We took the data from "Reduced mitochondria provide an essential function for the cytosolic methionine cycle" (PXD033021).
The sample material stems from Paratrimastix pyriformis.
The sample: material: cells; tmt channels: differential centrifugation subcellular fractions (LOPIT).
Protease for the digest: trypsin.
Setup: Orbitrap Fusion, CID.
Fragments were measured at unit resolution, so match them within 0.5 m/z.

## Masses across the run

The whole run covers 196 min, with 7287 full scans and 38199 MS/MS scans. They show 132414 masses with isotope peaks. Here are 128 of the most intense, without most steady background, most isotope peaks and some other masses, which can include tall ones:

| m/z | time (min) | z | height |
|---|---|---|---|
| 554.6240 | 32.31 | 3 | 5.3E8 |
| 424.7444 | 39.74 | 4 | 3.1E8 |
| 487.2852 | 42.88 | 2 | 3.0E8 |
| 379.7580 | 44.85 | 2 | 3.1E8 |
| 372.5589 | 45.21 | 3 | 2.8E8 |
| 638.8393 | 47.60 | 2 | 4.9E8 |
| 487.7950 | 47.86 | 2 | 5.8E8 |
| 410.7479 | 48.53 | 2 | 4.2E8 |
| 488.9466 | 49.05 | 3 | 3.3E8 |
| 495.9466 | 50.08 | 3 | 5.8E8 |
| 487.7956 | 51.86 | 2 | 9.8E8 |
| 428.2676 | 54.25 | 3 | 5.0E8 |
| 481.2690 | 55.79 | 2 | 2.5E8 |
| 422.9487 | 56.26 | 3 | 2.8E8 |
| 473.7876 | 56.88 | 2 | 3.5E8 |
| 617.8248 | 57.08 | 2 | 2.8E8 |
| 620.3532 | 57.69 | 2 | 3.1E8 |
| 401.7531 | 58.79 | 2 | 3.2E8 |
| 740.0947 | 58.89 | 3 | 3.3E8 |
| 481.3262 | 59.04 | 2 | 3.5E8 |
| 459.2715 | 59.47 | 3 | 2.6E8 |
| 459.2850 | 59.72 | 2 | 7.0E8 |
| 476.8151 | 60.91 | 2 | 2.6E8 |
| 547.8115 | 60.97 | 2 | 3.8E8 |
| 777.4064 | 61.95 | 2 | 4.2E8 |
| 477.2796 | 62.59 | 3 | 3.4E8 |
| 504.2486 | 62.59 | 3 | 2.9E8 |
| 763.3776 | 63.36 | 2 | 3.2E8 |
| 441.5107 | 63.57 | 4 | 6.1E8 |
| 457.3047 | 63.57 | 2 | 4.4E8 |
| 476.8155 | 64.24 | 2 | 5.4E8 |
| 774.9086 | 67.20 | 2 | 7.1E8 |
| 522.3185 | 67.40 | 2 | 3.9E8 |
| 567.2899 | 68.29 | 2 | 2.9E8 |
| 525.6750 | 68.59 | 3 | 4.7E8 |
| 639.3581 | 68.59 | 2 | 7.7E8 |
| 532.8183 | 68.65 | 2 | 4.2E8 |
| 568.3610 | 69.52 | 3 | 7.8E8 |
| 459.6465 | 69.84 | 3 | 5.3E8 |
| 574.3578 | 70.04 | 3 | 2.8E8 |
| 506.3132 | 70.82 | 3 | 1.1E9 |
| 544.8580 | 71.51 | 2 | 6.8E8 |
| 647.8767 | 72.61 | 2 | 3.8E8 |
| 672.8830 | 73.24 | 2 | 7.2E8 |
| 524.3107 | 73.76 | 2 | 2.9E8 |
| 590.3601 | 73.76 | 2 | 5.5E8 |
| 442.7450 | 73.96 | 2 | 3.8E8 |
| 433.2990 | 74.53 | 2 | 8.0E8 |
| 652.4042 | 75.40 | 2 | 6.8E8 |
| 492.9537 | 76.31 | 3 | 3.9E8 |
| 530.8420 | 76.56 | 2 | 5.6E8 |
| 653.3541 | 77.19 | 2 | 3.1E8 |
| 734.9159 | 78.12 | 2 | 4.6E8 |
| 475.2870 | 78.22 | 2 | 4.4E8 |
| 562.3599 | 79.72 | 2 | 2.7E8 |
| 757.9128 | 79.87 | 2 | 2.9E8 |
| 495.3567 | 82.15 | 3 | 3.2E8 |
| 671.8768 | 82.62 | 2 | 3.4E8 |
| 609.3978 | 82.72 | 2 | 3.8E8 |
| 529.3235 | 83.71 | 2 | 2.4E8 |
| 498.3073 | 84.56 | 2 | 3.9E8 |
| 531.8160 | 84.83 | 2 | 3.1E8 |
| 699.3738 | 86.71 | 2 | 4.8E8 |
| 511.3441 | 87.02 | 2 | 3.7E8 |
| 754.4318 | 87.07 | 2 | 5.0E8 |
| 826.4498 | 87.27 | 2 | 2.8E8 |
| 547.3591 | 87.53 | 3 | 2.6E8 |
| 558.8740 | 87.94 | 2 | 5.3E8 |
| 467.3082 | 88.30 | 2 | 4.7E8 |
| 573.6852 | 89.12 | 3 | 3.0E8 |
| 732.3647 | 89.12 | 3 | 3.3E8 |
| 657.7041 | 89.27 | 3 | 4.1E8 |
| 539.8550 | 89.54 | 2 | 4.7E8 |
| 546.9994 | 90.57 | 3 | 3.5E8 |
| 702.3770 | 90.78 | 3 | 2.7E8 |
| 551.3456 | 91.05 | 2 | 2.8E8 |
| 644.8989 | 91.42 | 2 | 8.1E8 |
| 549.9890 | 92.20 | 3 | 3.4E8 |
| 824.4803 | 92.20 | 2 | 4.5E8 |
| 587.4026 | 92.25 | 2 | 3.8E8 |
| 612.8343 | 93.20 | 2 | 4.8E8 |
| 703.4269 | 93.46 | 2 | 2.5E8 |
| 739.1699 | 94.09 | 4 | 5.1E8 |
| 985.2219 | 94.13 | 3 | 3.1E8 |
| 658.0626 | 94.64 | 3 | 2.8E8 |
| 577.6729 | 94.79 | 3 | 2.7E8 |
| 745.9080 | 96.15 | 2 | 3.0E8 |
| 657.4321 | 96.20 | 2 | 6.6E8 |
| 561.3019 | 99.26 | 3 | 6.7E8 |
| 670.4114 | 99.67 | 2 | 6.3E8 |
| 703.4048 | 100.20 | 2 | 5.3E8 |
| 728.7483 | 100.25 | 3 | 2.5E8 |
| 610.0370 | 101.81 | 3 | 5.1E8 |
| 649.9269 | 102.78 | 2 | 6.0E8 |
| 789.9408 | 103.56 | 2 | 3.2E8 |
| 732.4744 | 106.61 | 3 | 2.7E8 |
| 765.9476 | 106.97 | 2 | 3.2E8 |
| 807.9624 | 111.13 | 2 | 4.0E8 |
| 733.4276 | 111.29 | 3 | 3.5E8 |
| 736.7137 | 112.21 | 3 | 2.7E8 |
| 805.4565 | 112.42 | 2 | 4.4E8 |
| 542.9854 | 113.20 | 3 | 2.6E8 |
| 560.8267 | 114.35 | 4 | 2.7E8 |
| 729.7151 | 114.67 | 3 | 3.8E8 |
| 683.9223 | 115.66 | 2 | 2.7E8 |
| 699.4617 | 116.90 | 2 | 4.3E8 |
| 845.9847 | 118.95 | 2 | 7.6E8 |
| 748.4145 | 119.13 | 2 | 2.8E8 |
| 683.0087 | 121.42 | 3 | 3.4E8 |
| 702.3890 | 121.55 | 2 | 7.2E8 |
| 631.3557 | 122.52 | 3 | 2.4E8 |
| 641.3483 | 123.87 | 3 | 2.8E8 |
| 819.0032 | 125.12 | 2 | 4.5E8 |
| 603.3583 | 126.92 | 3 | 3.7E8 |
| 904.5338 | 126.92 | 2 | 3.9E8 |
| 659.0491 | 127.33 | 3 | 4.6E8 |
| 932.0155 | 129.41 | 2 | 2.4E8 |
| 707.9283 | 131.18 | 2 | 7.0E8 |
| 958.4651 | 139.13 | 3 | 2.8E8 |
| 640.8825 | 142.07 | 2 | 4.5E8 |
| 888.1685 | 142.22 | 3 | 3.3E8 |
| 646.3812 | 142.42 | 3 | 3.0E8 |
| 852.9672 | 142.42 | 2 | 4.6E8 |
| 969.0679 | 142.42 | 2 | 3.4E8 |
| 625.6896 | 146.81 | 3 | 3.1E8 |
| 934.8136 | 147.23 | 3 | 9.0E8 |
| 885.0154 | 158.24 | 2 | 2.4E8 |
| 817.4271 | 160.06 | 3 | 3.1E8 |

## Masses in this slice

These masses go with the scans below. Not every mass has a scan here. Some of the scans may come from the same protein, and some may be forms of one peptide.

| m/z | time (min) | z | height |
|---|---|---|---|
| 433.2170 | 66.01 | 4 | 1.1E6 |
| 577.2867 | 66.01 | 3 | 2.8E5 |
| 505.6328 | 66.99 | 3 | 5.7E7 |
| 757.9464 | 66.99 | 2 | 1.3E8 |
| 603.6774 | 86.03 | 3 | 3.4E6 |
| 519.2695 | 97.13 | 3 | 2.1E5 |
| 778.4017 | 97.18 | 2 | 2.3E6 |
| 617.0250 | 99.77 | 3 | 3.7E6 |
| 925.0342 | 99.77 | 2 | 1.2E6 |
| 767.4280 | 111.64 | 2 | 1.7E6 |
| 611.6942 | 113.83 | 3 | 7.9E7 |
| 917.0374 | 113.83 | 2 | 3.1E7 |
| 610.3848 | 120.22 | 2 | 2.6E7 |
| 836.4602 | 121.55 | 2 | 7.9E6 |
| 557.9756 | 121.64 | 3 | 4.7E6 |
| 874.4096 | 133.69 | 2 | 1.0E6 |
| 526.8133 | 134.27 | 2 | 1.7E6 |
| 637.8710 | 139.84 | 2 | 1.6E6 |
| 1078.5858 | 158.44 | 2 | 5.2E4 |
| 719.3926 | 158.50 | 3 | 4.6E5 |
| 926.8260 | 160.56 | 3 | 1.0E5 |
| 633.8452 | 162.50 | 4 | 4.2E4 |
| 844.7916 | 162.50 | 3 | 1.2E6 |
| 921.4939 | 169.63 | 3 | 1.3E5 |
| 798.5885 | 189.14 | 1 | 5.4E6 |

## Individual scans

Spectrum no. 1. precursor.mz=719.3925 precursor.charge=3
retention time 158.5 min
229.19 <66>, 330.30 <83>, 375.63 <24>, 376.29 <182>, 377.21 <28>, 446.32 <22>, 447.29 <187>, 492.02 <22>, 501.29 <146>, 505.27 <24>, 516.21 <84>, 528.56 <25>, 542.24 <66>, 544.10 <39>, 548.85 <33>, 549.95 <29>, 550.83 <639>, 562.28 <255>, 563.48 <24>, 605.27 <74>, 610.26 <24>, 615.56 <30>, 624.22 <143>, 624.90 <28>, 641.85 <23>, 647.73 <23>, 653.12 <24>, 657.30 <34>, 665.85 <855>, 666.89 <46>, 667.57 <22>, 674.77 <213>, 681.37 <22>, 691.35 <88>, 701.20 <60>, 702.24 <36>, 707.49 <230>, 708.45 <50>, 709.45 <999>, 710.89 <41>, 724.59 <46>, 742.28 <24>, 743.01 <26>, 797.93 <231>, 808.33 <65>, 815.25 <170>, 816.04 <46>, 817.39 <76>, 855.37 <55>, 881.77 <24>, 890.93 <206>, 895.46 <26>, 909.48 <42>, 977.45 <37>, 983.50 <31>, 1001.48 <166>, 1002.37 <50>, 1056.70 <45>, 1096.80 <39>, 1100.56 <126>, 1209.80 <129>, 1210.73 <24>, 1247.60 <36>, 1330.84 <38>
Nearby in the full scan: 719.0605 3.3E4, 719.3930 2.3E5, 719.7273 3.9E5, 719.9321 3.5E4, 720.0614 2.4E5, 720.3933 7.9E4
Labelled peaks: 376.29 y1; 377.21 y1 iso1; 447.29 y2; 501.29 b7^2+; 505.27 b3; 550.83 b8^2+; 562.28 y3; 563.48 y3 iso1; 624.22 b9^2+; 665.85 b10-H2O^2+; 674.77 b10^2+; 691.35 y4-H2O; 709.45 y4; 797.93 b12^2+; 890.93 b14^2+; 909.48 y6; 983.50 b7-H2O; 1001.48 b7; 1002.37 b7 iso1; 1056.70 y7; 1100.56 b8; 1247.60 b9
Top hit: [TMT6plex]-MSGPNVWVFTVFDAK[TMT6plex]
ID confidence: firm
From: Uncharacterized protein (PAPYR_5406, A0ABQ8UI14)

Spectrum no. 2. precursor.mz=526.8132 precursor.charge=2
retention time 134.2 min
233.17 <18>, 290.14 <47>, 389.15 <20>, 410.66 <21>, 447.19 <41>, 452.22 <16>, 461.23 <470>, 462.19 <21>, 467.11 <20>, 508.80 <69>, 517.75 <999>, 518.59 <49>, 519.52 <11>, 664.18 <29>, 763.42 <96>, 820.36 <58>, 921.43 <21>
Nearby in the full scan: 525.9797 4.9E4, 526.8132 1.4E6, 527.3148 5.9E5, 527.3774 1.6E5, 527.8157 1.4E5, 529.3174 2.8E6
Labelled peaks: 233.17 y2; 290.14 y3; 389.15 y4; 517.75 p-H2O^2+; 664.18 b4; 763.42 b5; 820.36 b6; 921.43 b7
Top hit: [TMT6plex]-IFSSVGTL
ID confidence: firm
From: Uncharacterized protein (PAPYR_5406, A0ABQ8UI14)

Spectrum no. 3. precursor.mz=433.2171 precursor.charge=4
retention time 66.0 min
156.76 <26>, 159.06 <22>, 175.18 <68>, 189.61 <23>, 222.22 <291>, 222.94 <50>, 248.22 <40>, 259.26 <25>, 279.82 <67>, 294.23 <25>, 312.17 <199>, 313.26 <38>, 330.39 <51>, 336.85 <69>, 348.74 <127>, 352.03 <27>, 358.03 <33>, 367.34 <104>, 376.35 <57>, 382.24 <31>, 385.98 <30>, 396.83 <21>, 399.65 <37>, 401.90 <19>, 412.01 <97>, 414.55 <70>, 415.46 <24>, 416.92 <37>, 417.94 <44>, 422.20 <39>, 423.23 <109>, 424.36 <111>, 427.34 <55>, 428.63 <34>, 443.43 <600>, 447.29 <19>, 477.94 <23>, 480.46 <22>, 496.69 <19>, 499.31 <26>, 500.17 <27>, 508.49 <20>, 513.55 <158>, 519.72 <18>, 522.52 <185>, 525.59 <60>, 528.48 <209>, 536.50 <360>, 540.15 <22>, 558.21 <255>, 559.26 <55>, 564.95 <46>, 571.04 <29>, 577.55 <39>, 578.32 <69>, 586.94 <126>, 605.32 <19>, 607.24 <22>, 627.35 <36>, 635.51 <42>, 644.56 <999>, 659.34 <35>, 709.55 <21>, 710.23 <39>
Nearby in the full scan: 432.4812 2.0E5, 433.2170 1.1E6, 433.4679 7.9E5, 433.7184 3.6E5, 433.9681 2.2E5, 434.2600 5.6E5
Labelled peaks: 159.06 imm W; 175.18 y1; 222.22 y3^2+; 312.17 y2; 423.23 y6^2+; 443.43 b6^2+ or y3; 536.50 b7^2+; 558.21 y4; 559.26 y4 iso1; 586.94 b8^2+; 644.56 b9^2+; 659.34 y5
Top hit: [TMT6plex]-MRPGVDWTDMHR
ID confidence: firm
From: Xaa-Pro dipeptidase (PAPYR_15, A0ABQ8V168)

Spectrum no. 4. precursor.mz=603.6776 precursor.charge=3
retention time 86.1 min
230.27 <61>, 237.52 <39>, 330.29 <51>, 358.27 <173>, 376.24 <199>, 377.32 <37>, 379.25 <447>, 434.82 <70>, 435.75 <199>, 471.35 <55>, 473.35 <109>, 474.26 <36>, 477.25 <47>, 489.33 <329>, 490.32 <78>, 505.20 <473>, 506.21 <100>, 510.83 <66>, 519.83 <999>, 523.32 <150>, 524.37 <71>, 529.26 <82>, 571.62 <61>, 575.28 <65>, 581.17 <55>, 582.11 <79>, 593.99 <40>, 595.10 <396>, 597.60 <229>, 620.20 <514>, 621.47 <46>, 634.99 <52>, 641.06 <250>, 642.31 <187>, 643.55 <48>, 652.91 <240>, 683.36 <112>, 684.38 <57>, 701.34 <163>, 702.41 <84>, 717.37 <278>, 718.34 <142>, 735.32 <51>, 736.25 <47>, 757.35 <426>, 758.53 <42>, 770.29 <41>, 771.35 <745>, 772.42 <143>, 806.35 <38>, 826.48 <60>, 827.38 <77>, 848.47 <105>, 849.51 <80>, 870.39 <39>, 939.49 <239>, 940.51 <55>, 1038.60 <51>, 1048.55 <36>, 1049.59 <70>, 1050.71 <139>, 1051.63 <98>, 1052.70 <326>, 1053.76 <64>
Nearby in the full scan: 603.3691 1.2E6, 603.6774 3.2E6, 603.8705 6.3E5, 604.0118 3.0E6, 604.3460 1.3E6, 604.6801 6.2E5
Labelled peaks: 358.27 y1-H2O; 376.24 y1; 377.32 y1 iso1; 379.25 y4^2+; 434.82 b6^2+; 435.75 y5^2+; 471.35 y6^2+; 489.33 y11^3+; 505.20 y2; 506.21 y2 iso1; 519.83 y7^2+; 529.26 b3; 575.28 y8-H2O^2+; 595.10 b9^2+; 597.60 p-H2O^3+; 620.20 y3; 641.06 y9^2+; 642.31 b4; 652.91 b10^2+; 717.37 b11^2+; 757.35 y4; 758.53 y4 iso1; 771.35 b5; 772.42 b5 iso1; 870.39 y5; 939.49 b7; 940.51 b7 iso1; 1038.60 y7; 1052.70 b8; 1053.76 b8 iso1
Top hit: [TMT6plex]-DALLEPALHDEK[TMT6plex]
ID confidence: firm
From: Xaa-Pro dipeptidase (PAPYR_15, A0ABQ8V168)

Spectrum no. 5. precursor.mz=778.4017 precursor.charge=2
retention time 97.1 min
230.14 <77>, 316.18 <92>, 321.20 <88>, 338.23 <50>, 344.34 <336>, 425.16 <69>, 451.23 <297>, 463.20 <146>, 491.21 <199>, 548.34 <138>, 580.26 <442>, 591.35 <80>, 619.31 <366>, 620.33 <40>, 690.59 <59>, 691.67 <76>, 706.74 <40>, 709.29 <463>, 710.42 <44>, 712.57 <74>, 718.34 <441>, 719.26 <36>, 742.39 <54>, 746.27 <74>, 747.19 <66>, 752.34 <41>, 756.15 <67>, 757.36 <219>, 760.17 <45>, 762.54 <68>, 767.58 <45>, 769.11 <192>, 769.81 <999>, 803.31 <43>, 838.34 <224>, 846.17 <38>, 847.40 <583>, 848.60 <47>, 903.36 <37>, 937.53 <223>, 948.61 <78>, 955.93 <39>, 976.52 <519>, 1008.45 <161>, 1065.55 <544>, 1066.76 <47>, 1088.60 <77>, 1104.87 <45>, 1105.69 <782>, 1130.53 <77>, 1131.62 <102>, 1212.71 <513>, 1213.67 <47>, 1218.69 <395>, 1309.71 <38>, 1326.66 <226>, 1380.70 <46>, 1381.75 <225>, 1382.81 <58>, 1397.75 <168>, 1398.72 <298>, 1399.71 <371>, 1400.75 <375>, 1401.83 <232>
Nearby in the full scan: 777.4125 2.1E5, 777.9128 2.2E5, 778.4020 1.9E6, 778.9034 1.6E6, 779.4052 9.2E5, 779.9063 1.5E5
Labelled peaks: 316.18 a1; 321.20 y2-NH3; 338.23 y2; 344.34 b1; 451.23 y3; 463.20 a2; 491.21 b2; 548.34 b3; 580.26 y4; 591.35 a4; 619.31 b4; 620.33 b4 iso1; 709.29 y5; 710.42 y5 iso1; 718.34 b5; 719.26 b5 iso1; 769.81 p-H2O^2+; 838.34 y6; 847.40 b6; 848.60 b6 iso1; 937.53 y7; 976.52 b7; 1008.45 y8; 1065.55 y9; 1088.60 b8-NH3; 1105.69 b8; 1212.71 y10; 1213.67 y10 iso1; 1218.69 b9; 1381.75 b10; 1382.81 b10 iso1
Top hit: [TMT6plex]-NFGAVEEEIYR
ID confidence: firm
From: Zinc finger protein (PAPYR_435, A0ABQ8UVP6)

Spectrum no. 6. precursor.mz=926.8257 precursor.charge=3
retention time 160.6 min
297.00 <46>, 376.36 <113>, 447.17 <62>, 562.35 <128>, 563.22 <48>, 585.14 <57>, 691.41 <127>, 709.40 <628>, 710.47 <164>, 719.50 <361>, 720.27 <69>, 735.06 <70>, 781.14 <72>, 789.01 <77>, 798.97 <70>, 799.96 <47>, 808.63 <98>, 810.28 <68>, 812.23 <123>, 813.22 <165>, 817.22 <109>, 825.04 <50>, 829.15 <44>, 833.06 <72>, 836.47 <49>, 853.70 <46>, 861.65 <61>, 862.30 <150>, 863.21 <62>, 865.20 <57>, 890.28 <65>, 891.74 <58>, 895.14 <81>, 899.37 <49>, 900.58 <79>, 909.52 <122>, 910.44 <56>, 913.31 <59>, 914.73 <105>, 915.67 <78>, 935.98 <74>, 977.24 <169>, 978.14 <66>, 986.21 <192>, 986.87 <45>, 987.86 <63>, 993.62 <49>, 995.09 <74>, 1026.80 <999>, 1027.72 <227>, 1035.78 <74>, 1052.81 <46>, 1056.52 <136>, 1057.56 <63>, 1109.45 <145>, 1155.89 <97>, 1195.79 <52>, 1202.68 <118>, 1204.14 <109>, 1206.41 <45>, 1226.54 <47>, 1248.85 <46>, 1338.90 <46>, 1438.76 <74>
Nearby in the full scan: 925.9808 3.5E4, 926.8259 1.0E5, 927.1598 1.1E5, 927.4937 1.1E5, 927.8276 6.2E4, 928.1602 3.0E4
Against scan 1, the neutral mass is about 622.30 Da heavier. Shared peaks include scan 1's y1, y2, y3, y4, y6 and y7. Shifted by that mass, divided by the ion's charge: that scan's b7^2+ to 812.23 (b12^2+ here), b8^2+ to 862.30 (b13^2+ here), b10^2+ to 986.21 (b15^2+ here).
Labelled peaks: 376.36 y1; 447.17 y2; 562.35 y3; 563.22 y3 iso1; 691.41 y4-H2O; 709.40 y4; 710.47 y4 iso1; 719.50 b11^2+; 808.63 y5; 812.23 b12^2+; 836.47 b5; 862.30 b13^2+; 909.52 y6; 910.44 y6 iso1; 977.24 b15-H2O^2+; 986.21 b15^2+; 1026.80 b16-H2O^2+; 1035.78 b16^2+; 1056.52 y7; 1057.56 y7 iso1; 1109.45 b17^2+ or b8-H2O; 1155.89 y8
Top hit: [TMT6plex]-TYQLTM[Oxidation]SGPNVWVFTVFDAK[TMT6plex]
ID confidence: firm
From: Uncharacterized protein (PAPYR_5406, A0ABQ8UI14)

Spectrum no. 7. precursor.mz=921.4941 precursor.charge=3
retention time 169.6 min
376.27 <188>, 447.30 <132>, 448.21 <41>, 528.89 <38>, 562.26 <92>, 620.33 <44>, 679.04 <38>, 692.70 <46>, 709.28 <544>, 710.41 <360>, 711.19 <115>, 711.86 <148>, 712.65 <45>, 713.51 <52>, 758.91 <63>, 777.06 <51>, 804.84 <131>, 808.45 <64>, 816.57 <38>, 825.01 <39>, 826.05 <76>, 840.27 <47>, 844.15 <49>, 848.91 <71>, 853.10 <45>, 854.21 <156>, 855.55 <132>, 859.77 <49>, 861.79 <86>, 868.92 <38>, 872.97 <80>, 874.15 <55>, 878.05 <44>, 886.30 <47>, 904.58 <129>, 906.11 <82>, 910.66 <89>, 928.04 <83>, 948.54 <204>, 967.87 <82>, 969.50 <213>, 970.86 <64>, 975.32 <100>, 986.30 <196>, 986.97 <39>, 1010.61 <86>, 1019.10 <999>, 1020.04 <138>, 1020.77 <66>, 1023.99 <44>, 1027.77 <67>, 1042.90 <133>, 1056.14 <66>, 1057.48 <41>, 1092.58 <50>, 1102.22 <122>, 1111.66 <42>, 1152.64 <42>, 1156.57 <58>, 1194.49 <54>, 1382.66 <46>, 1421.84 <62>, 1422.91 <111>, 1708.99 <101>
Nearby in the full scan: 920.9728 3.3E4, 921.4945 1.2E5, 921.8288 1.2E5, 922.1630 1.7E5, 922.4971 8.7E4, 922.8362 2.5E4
Compared with scan 6, this peptide measures about 15.99 Da lighter. Shared peaks include that scan's y1, y2, y3, y4 and y5. Moved by the same mass, divided by the ion's charge: that scan's b13^2+ to 854.21, b16^2+ to 1027.77.
Labelled peaks: 376.27 y1; 447.30 y2; 448.21 y2 iso1; 528.89 y7^2+; 562.26 y3; 709.28 y4; 711.86 b11^2+ or y10-H2O^2+; 804.84 b12^2+; 808.45 y5; 854.21 b13^2+; 1027.77 b16^2+; 1111.66 b8; 1421.84 b11; 1708.99 y13
Top hit: [TMT6plex]-TYQLTMSGPNVWVFTVFDAK[TMT6plex]
ID confidence: firm
From: Uncharacterized protein (PAPYR_5406, A0ABQ8UI14)

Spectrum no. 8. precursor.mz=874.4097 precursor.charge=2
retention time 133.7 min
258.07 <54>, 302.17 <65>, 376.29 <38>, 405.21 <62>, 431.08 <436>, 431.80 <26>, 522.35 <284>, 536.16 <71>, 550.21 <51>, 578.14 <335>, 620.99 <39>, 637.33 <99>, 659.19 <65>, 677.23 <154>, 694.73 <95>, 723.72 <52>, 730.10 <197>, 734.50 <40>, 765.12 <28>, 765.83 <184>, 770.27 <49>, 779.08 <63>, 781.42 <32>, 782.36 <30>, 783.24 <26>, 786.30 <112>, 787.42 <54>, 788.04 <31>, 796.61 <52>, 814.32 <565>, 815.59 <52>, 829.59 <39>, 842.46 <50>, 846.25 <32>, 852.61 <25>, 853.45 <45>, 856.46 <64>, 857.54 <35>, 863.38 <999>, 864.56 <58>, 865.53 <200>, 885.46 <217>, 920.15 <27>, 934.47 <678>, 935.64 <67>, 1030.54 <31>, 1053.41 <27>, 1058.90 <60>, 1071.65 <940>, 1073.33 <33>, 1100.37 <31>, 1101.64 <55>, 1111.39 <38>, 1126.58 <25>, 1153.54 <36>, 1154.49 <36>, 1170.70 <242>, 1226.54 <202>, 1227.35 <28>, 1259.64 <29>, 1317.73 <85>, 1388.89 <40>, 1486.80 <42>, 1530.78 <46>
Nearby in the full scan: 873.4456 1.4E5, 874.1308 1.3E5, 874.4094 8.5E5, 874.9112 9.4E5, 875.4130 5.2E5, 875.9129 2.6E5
Labelled peaks: 302.17 b2; 431.08 b3; 522.35 y4; 550.21 a4; 578.14 b4; 637.33 y5; 677.23 b5; 786.30 a6; 814.32 b6; 863.38 y7; 864.56 y7 iso1; 865.53 p-H2O^2+; 885.46 b7; 934.47 y8; 935.64 y8 iso1; 1053.41 y9-H2O; 1071.65 y9; 1111.39 b9; 1153.54 y10-NH3; 1170.70 y10; 1226.54 b10; 1227.35 b10 iso1; 1317.73 y11; 1486.80 b12
Top hit: [Acetyl]-MQEFVHAPEDFLSR
ID confidence: firm
From: Zinc finger protein (PAPYR_435, A0ABQ8UVP6)

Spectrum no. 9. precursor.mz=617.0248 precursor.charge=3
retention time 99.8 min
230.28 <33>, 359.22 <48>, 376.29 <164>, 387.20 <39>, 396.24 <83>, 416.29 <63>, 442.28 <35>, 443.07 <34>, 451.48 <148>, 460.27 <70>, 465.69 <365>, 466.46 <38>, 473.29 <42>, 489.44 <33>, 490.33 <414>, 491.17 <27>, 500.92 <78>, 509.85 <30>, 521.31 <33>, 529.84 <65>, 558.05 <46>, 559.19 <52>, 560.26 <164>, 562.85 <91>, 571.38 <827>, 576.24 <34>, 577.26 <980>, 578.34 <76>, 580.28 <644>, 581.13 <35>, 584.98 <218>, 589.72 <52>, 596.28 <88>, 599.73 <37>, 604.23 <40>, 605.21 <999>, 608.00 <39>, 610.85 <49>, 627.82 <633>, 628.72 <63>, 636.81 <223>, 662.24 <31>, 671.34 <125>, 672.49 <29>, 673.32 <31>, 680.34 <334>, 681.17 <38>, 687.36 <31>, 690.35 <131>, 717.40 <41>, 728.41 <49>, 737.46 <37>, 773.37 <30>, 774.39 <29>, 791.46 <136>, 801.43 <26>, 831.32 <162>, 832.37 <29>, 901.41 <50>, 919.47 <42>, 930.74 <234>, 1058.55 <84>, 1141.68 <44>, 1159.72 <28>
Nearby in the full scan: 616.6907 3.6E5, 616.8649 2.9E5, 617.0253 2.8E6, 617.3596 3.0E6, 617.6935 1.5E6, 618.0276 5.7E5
Labelled peaks: 376.29 y1; 396.24 y5^2+; 451.48 y6-H2O^2+; 460.27 y6^2+; 465.69 b6^2+; 490.33 y2; 491.17 y2 iso1; 509.85 y7^2+; 529.84 b7^2+; 560.26 y3-NH3; 571.38 b8-H2O^2+; 576.24 a3; 577.26 y3; 578.34 y3 iso1; 580.28 b8^2+; 604.23 b3; 627.82 b9-H2O^2+; 636.81 b9^2+; 671.34 b10-H2O^2+ or y10-H2O^2+; 680.34 y10^2+ or b10^2+; 690.35 y4; 717.40 b4; 737.46 b11^2+; 773.37 y5-H2O; 791.46 y5; 831.32 b5; 832.37 b5 iso1; 919.47 y6; 930.74 b6; 1058.55 b7; 1159.72 b8
Top hit: [TMT6plex]-LM[Oxidation]NLNVQTLSNK[TMT6plex]
ID confidence: firm
From: Uncharacterized protein (PAPYR_5406, A0ABQ8UI14)

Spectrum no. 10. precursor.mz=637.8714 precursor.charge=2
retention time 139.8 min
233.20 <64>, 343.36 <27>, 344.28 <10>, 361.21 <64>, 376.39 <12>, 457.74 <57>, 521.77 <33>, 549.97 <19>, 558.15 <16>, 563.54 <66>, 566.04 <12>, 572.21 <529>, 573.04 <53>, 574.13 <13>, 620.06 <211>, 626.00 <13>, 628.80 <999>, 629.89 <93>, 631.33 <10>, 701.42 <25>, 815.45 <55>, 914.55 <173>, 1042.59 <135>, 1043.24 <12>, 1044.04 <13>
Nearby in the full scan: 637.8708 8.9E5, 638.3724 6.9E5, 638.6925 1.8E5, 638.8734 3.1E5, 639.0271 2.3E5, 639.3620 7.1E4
Labelled peaks: 233.20 y2; 343.36 b1; 361.21 y3; 628.80 p-H2O^2+; 701.42 b4; 815.45 b5; 914.55 b6; 1042.59 b7
Top hit: [TMT6plex]-LMNLNVQTL
ID confidence: firm
From: Uncharacterized protein (PAPYR_5406, A0ABQ8UI14)

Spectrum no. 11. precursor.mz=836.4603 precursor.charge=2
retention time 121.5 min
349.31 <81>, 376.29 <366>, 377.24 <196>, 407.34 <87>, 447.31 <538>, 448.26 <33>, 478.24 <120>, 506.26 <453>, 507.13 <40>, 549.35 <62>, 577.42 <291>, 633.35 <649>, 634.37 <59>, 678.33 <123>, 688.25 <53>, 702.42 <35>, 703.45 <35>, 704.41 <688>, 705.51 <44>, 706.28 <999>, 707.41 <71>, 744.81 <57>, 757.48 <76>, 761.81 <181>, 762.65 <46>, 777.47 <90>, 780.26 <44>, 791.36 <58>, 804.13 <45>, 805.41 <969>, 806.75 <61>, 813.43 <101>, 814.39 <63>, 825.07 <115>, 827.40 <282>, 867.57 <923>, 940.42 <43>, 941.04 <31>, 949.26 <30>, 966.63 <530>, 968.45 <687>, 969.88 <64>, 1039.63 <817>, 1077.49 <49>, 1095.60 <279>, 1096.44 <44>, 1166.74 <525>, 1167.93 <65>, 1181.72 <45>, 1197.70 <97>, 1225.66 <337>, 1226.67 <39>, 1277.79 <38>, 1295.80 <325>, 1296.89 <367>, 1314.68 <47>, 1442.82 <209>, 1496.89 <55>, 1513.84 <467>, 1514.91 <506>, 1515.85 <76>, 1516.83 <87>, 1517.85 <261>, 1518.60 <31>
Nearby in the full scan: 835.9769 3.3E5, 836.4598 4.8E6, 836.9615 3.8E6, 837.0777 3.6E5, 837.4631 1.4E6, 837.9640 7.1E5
Labelled peaks: 349.31 a1; 376.29 y1; 377.24 b1; 447.31 y2; 448.26 y2 iso1; 478.24 a2; 506.26 b2; 507.13 b2 iso1; 549.35 a3; 577.42 b3; 633.35 y3; 634.37 y3 iso1; 678.33 a4; 688.25 b4-H2O; 704.41 y4; 705.51 y4 iso1; 706.28 b4; 707.41 b4 iso1; 777.47 a5; 805.41 b5; 827.40 p-H2O^2+; 867.57 y5; 940.42 a6; 966.63 y6; 968.45 b6; 1039.63 b7; 1095.60 y7; 1096.44 y7 iso1; 1166.74 y8; 1167.93 y8 iso1; 1197.70 a8; 1225.66 b8; 1226.67 b8 iso1; 1277.79 y9-H2O; 1295.80 y9
Top hit: [TMT6plex]-FEAEVYAWAK[TMT6plex]
ID confidence: firm
From: Uncharacterized protein (PAPYR_5406, A0ABQ8UI14)

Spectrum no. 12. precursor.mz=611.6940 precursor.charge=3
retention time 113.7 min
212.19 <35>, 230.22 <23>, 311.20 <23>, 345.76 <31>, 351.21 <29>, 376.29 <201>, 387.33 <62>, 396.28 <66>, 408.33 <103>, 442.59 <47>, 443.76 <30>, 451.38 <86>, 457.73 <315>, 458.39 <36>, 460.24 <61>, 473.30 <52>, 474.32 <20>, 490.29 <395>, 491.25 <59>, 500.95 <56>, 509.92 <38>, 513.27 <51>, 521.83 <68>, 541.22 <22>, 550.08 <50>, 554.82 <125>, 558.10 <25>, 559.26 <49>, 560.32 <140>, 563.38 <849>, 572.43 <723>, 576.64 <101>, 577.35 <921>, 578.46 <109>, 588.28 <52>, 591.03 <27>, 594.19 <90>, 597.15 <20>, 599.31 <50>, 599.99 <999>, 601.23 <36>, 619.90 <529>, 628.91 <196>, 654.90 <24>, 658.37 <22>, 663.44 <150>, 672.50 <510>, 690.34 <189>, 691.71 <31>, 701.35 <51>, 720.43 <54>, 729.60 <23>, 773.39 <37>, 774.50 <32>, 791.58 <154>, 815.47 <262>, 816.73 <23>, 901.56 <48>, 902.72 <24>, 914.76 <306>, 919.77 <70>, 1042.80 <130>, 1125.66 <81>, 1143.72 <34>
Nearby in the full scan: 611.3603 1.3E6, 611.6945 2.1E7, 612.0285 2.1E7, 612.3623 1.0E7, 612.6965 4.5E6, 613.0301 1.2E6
Against scan 9, this peptide measures about 15.99 Da lighter. Recurring here: scan 9's y1, y2, y3, y4, y5, y5^2+, y6^2+ and y7^2+. Shifted by that mass, divided by the ion's charge: that scan's b3 to 588.28, b4 to 701.35, b5 to 815.47, b6 to 914.76, b6^2+ to 457.73.
Labelled peaks: 345.76 y4^2+; 376.29 y1; 396.28 y5^2+; 408.33 b5^2+; 451.38 y6-H2O^2+; 457.73 b6^2+; 460.24 y6^2+; 473.30 y2-NH3; 490.29 y2; 491.25 y2 iso1; 509.92 y7^2+; 521.83 b7^2+; 560.32 a3 or y3-NH3; 563.38 b8-H2O^2+; 572.43 b8^2+; 577.35 y3; 578.46 y3 iso1; 588.28 b3; 619.90 b9-H2O^2+; 628.91 b9^2+; 663.44 b10-H2O^2+; 672.50 b10^2+; 690.34 y4; 701.35 b4; 729.60 b11^2+; 791.58 y5; 815.47 b5; 914.76 b6; 1042.80 b7; 1125.66 b8-H2O; 1143.72 b8
Top hit: [TMT6plex]-LMNLNVQTLSNK[TMT6plex]
ID confidence: firm
From: Uncharacterized protein (PAPYR_5406, A0ABQ8UI14)

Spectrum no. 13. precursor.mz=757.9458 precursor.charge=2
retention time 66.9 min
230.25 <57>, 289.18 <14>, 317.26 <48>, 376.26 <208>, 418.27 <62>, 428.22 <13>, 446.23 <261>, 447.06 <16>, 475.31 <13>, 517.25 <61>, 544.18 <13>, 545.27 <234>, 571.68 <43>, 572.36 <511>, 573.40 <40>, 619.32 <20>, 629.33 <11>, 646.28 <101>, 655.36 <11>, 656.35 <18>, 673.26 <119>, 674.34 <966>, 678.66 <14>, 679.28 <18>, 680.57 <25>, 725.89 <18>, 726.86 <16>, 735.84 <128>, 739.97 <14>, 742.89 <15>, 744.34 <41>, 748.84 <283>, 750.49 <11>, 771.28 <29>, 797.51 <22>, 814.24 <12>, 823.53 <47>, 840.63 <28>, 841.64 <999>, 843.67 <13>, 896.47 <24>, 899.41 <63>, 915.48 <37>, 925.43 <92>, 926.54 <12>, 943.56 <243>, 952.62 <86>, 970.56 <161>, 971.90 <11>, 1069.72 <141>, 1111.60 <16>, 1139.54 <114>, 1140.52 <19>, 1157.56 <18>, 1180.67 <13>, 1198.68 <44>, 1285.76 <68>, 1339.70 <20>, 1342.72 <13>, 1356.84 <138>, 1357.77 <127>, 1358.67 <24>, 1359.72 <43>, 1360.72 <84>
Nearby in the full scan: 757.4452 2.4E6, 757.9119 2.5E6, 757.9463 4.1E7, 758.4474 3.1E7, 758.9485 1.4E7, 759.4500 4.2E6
Labelled peaks: 317.26 b1; 376.26 y1; 418.27 a2; 446.23 b2; 447.06 b2 iso1; 475.31 y2; 517.25 a3; 545.27 b3; 572.36 y3; 573.40 y3 iso1; 646.28 a4; 673.26 y4; 674.34 b4; 744.34 y5; 748.84 p-H2O^2+; 771.28 b5; 823.53 y6-H2O; 841.64 y6; 915.48 a7; 925.43 b7-H2O; 926.54 b7-H2O iso1; 943.56 b7; 952.62 y7-H2O; 970.56 y7; 1069.72 y8; 1139.54 b9; 1140.52 b9 iso1; 1198.68 y9
Top hit: [TMT6plex]-SEVEPATPVK[TMT6plex]
ID confidence: firm
From: Uncharacterized protein (PAPYR_5406, A0ABQ8UI14)

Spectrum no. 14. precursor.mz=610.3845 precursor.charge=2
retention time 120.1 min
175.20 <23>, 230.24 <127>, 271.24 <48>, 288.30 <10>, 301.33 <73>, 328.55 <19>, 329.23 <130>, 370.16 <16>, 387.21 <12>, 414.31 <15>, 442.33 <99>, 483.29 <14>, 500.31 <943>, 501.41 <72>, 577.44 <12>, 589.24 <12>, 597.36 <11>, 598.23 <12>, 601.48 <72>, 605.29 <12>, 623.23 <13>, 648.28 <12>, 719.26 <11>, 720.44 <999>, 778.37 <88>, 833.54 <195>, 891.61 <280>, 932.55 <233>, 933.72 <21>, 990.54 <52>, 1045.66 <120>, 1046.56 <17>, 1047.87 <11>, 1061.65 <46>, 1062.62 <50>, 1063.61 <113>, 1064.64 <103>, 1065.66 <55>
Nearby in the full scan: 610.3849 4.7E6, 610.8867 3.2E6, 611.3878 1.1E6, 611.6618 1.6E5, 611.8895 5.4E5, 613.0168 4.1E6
Labelled peaks: 175.20 y1; 271.24 y2-NH3; 301.33 a1; 329.23 b1; 414.31 a2; 442.33 b2; 500.31 y4; 501.41 y4 iso1; 577.44 a3; 597.36 y5-H2O; 601.48 p-H2O^2+; 720.44 b4; 778.37 y6; 833.54 b5; 891.61 y7; 932.55 b6; 933.72 b6 iso1; 1045.66 b7; 1046.56 b7 iso1
Top hit: [TMT6plex]-VIYDIVLR
ID confidence: firm
From: Xaa-Pro dipeptidase (PAPYR_15, A0ABQ8V168)

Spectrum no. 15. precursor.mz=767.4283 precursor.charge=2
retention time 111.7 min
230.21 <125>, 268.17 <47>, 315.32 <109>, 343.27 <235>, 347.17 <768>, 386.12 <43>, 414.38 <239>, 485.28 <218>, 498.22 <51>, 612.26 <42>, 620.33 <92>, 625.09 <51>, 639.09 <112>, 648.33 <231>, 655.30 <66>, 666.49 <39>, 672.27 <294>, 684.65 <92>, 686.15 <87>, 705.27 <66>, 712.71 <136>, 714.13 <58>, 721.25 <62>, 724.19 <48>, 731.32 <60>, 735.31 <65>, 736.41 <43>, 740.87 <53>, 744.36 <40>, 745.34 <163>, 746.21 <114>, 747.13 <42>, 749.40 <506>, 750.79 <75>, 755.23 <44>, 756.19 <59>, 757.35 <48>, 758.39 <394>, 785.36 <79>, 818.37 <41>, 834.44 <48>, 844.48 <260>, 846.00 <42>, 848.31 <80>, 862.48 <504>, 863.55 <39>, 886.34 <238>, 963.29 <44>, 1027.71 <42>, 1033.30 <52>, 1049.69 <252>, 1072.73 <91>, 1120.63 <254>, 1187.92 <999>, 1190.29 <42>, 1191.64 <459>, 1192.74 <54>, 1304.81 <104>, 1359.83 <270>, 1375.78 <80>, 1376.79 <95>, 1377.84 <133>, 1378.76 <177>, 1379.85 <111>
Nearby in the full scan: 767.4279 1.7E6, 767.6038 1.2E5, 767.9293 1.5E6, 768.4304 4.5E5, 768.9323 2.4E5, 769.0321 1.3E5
Labelled peaks: 315.32 a1; 343.27 b1; 347.17 y3; 386.12 a2; 414.38 b2; 485.28 b3; 620.33 a4; 648.33 b4; 655.30 y6-NH3; 672.27 y6; 731.32 b5-H2O; 749.40 b5; 758.39 p-H2O^2+; 785.36 y7; 844.48 b6-H2O; 862.48 b6; 863.55 b6 iso1; 886.34 y8; 1049.69 y9; 1072.73 b8; 1120.63 y10; 1187.92 b9; 1191.64 y11; 1192.74 y11 iso1; 1359.83 b11
Top hit: [TMT6plex]-LAAYTLPLDGDR
ID confidence: firm
From: Uncharacterized protein (PAPYR_4171, A0ABQ8UKN8)

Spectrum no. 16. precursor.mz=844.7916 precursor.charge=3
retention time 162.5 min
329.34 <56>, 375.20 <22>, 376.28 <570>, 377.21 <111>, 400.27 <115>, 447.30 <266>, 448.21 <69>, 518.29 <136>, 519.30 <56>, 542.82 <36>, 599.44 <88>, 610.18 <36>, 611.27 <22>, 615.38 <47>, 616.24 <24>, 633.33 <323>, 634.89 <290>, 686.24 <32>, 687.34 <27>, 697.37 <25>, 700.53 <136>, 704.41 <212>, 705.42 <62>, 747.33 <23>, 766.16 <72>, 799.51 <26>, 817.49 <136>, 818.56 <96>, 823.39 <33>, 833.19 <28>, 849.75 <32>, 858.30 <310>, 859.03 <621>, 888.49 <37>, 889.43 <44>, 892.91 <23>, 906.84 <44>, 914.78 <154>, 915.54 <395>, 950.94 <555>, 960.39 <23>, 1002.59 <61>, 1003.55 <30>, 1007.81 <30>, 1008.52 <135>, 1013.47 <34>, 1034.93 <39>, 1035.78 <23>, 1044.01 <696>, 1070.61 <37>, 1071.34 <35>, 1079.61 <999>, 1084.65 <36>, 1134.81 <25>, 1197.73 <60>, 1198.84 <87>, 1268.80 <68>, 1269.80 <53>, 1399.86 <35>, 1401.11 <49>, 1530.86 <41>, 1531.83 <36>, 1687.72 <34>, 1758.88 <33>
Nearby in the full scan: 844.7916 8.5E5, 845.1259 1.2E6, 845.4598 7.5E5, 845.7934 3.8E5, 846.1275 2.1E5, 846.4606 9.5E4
Labelled peaks: 329.34 b1; 376.28 y1; 377.21 y1 iso1; 400.27 b2; 447.30 y2; 448.21 y2 iso1; 518.29 y3; 519.30 y3 iso1; 599.44 b10^2+; 615.38 y4-H2O; 616.24 y4-H2O iso1; 633.33 y4; 634.89 b11^2+; 697.37 b5; 700.53 b12^2+; 704.41 y5; 705.42 y5 iso1; 799.51 y6-H2O; 817.49 y6; 858.30 b15^2+; 888.49 y7; 914.78 b16^2+; 950.94 b17^2+; 1002.59 y8; 1003.55 y8 iso1; 1013.47 b8; 1044.01 b19^2+; 1084.65 b9; 1197.73 b10; 1268.80 b11; 1269.80 b11 iso1; 1399.86 b12; 1530.86 b13; 1531.83 b13 iso1
Top hit: [TMT6plex]-VAPLSSNDALAMMNALADAAK[TMT6plex]
ID confidence: firm
From: Uncharacterized protein (PAPYR_7833, A0ABQ8UBZ2)

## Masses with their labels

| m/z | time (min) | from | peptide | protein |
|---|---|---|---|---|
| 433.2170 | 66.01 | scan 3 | [TMT6plex]-MRPGVDWTDMHR | Xaa-Pro dipeptidase (A0ABQ8V168) |
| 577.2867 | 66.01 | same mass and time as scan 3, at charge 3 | [TMT6plex]-MRPGVDWTDMHR | Xaa-Pro dipeptidase (A0ABQ8V168) |
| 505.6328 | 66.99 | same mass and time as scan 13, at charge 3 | [TMT6plex]-SEVEPATPVK[TMT6plex] | Uncharacterized protein (A0ABQ8UI14) |
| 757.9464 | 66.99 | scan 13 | [TMT6plex]-SEVEPATPVK[TMT6plex] | Uncharacterized protein (A0ABQ8UI14) |
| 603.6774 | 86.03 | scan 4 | [TMT6plex]-DALLEPALHDEK[TMT6plex] | Xaa-Pro dipeptidase (A0ABQ8V168) |
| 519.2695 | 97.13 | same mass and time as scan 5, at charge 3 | [TMT6plex]-NFGAVEEEIYR | Zinc finger protein (A0ABQ8UVP6) |
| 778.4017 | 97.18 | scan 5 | [TMT6plex]-NFGAVEEEIYR | Zinc finger protein (A0ABQ8UVP6) |
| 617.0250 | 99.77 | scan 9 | [TMT6plex]-LM[Oxidation]NLNVQTLSNK[TMT6plex] | Uncharacterized protein (A0ABQ8UI14) |
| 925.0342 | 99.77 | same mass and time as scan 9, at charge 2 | [TMT6plex]-LM[Oxidation]NLNVQTLSNK[TMT6plex] | Uncharacterized protein (A0ABQ8UI14) |
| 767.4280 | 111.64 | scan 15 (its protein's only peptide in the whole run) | [TMT6plex]-LAAYTLPLDGDR | Uncharacterized protein (A0ABQ8UKN8) (rests on one peptide) |
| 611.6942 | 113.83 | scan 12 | [TMT6plex]-LMNLNVQTLSNK[TMT6plex] | Uncharacterized protein (A0ABQ8UI14) |
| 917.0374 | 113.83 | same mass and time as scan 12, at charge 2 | [TMT6plex]-LMNLNVQTLSNK[TMT6plex] | Uncharacterized protein (A0ABQ8UI14) |
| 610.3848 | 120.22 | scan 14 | [TMT6plex]-VIYDIVLR | Xaa-Pro dipeptidase (A0ABQ8V168) |
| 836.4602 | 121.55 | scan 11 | [TMT6plex]-FEAEVYAWAK[TMT6plex] | Uncharacterized protein (A0ABQ8UI14) |
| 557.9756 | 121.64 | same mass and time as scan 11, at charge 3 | [TMT6plex]-FEAEVYAWAK[TMT6plex] | Uncharacterized protein (A0ABQ8UI14) |
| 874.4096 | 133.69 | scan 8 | [Acetyl]-MQEFVHAPEDFLSR | Zinc finger protein (A0ABQ8UVP6) |
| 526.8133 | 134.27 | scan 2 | [TMT6plex]-IFSSVGTL | Uncharacterized protein (A0ABQ8UI14) |
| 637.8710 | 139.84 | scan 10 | [TMT6plex]-LMNLNVQTL | Uncharacterized protein (A0ABQ8UI14) |
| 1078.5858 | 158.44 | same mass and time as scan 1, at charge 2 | [TMT6plex]-MSGPNVWVFTVFDAK[TMT6plex] | Uncharacterized protein (A0ABQ8UI14) |
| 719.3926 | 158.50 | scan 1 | [TMT6plex]-MSGPNVWVFTVFDAK[TMT6plex] | Uncharacterized protein (A0ABQ8UI14) |
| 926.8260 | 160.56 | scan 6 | [TMT6plex]-TYQLTM[Oxidation]SGPNVWVFTVFDAK[TMT6plex] | Uncharacterized protein (A0ABQ8UI14) |
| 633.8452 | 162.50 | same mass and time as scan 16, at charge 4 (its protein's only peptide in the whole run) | [TMT6plex]-VAPLSSNDALAMMNALADAAK[TMT6plex] | Uncharacterized protein (A0ABQ8UBZ2) (rests on one peptide) |
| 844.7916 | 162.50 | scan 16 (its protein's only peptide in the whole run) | [TMT6plex]-VAPLSSNDALAMMNALADAAK[TMT6plex] | Uncharacterized protein (A0ABQ8UBZ2) (rests on one peptide) |
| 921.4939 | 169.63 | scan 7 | [TMT6plex]-TYQLTMSGPNVWVFTVFDAK[TMT6plex] | Uncharacterized protein (A0ABQ8UI14) |
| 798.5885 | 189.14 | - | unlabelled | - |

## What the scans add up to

- Scans 1, 2, 6, 7, 9, 10, 11, 12 and 13: 7 peptides of Uncharacterized protein (PAPYR_5406, A0ABQ8UI14). These scans cover residues 243-282 and 287-306 of its 403 residues.
- Scans 3, 4 and 14: 3 peptides of Xaa-Pro dipeptidase (PAPYR_15, A0ABQ8V168). These scans cover residues 307-314, 323-334 and 422-433 of its 488 residues.
- Scans 5 and 8: 2 peptides of Zinc finger protein (PAPYR_435, A0ABQ8UVP6). These scans cover residues 1-14 and 359-369 of its 1076 residues.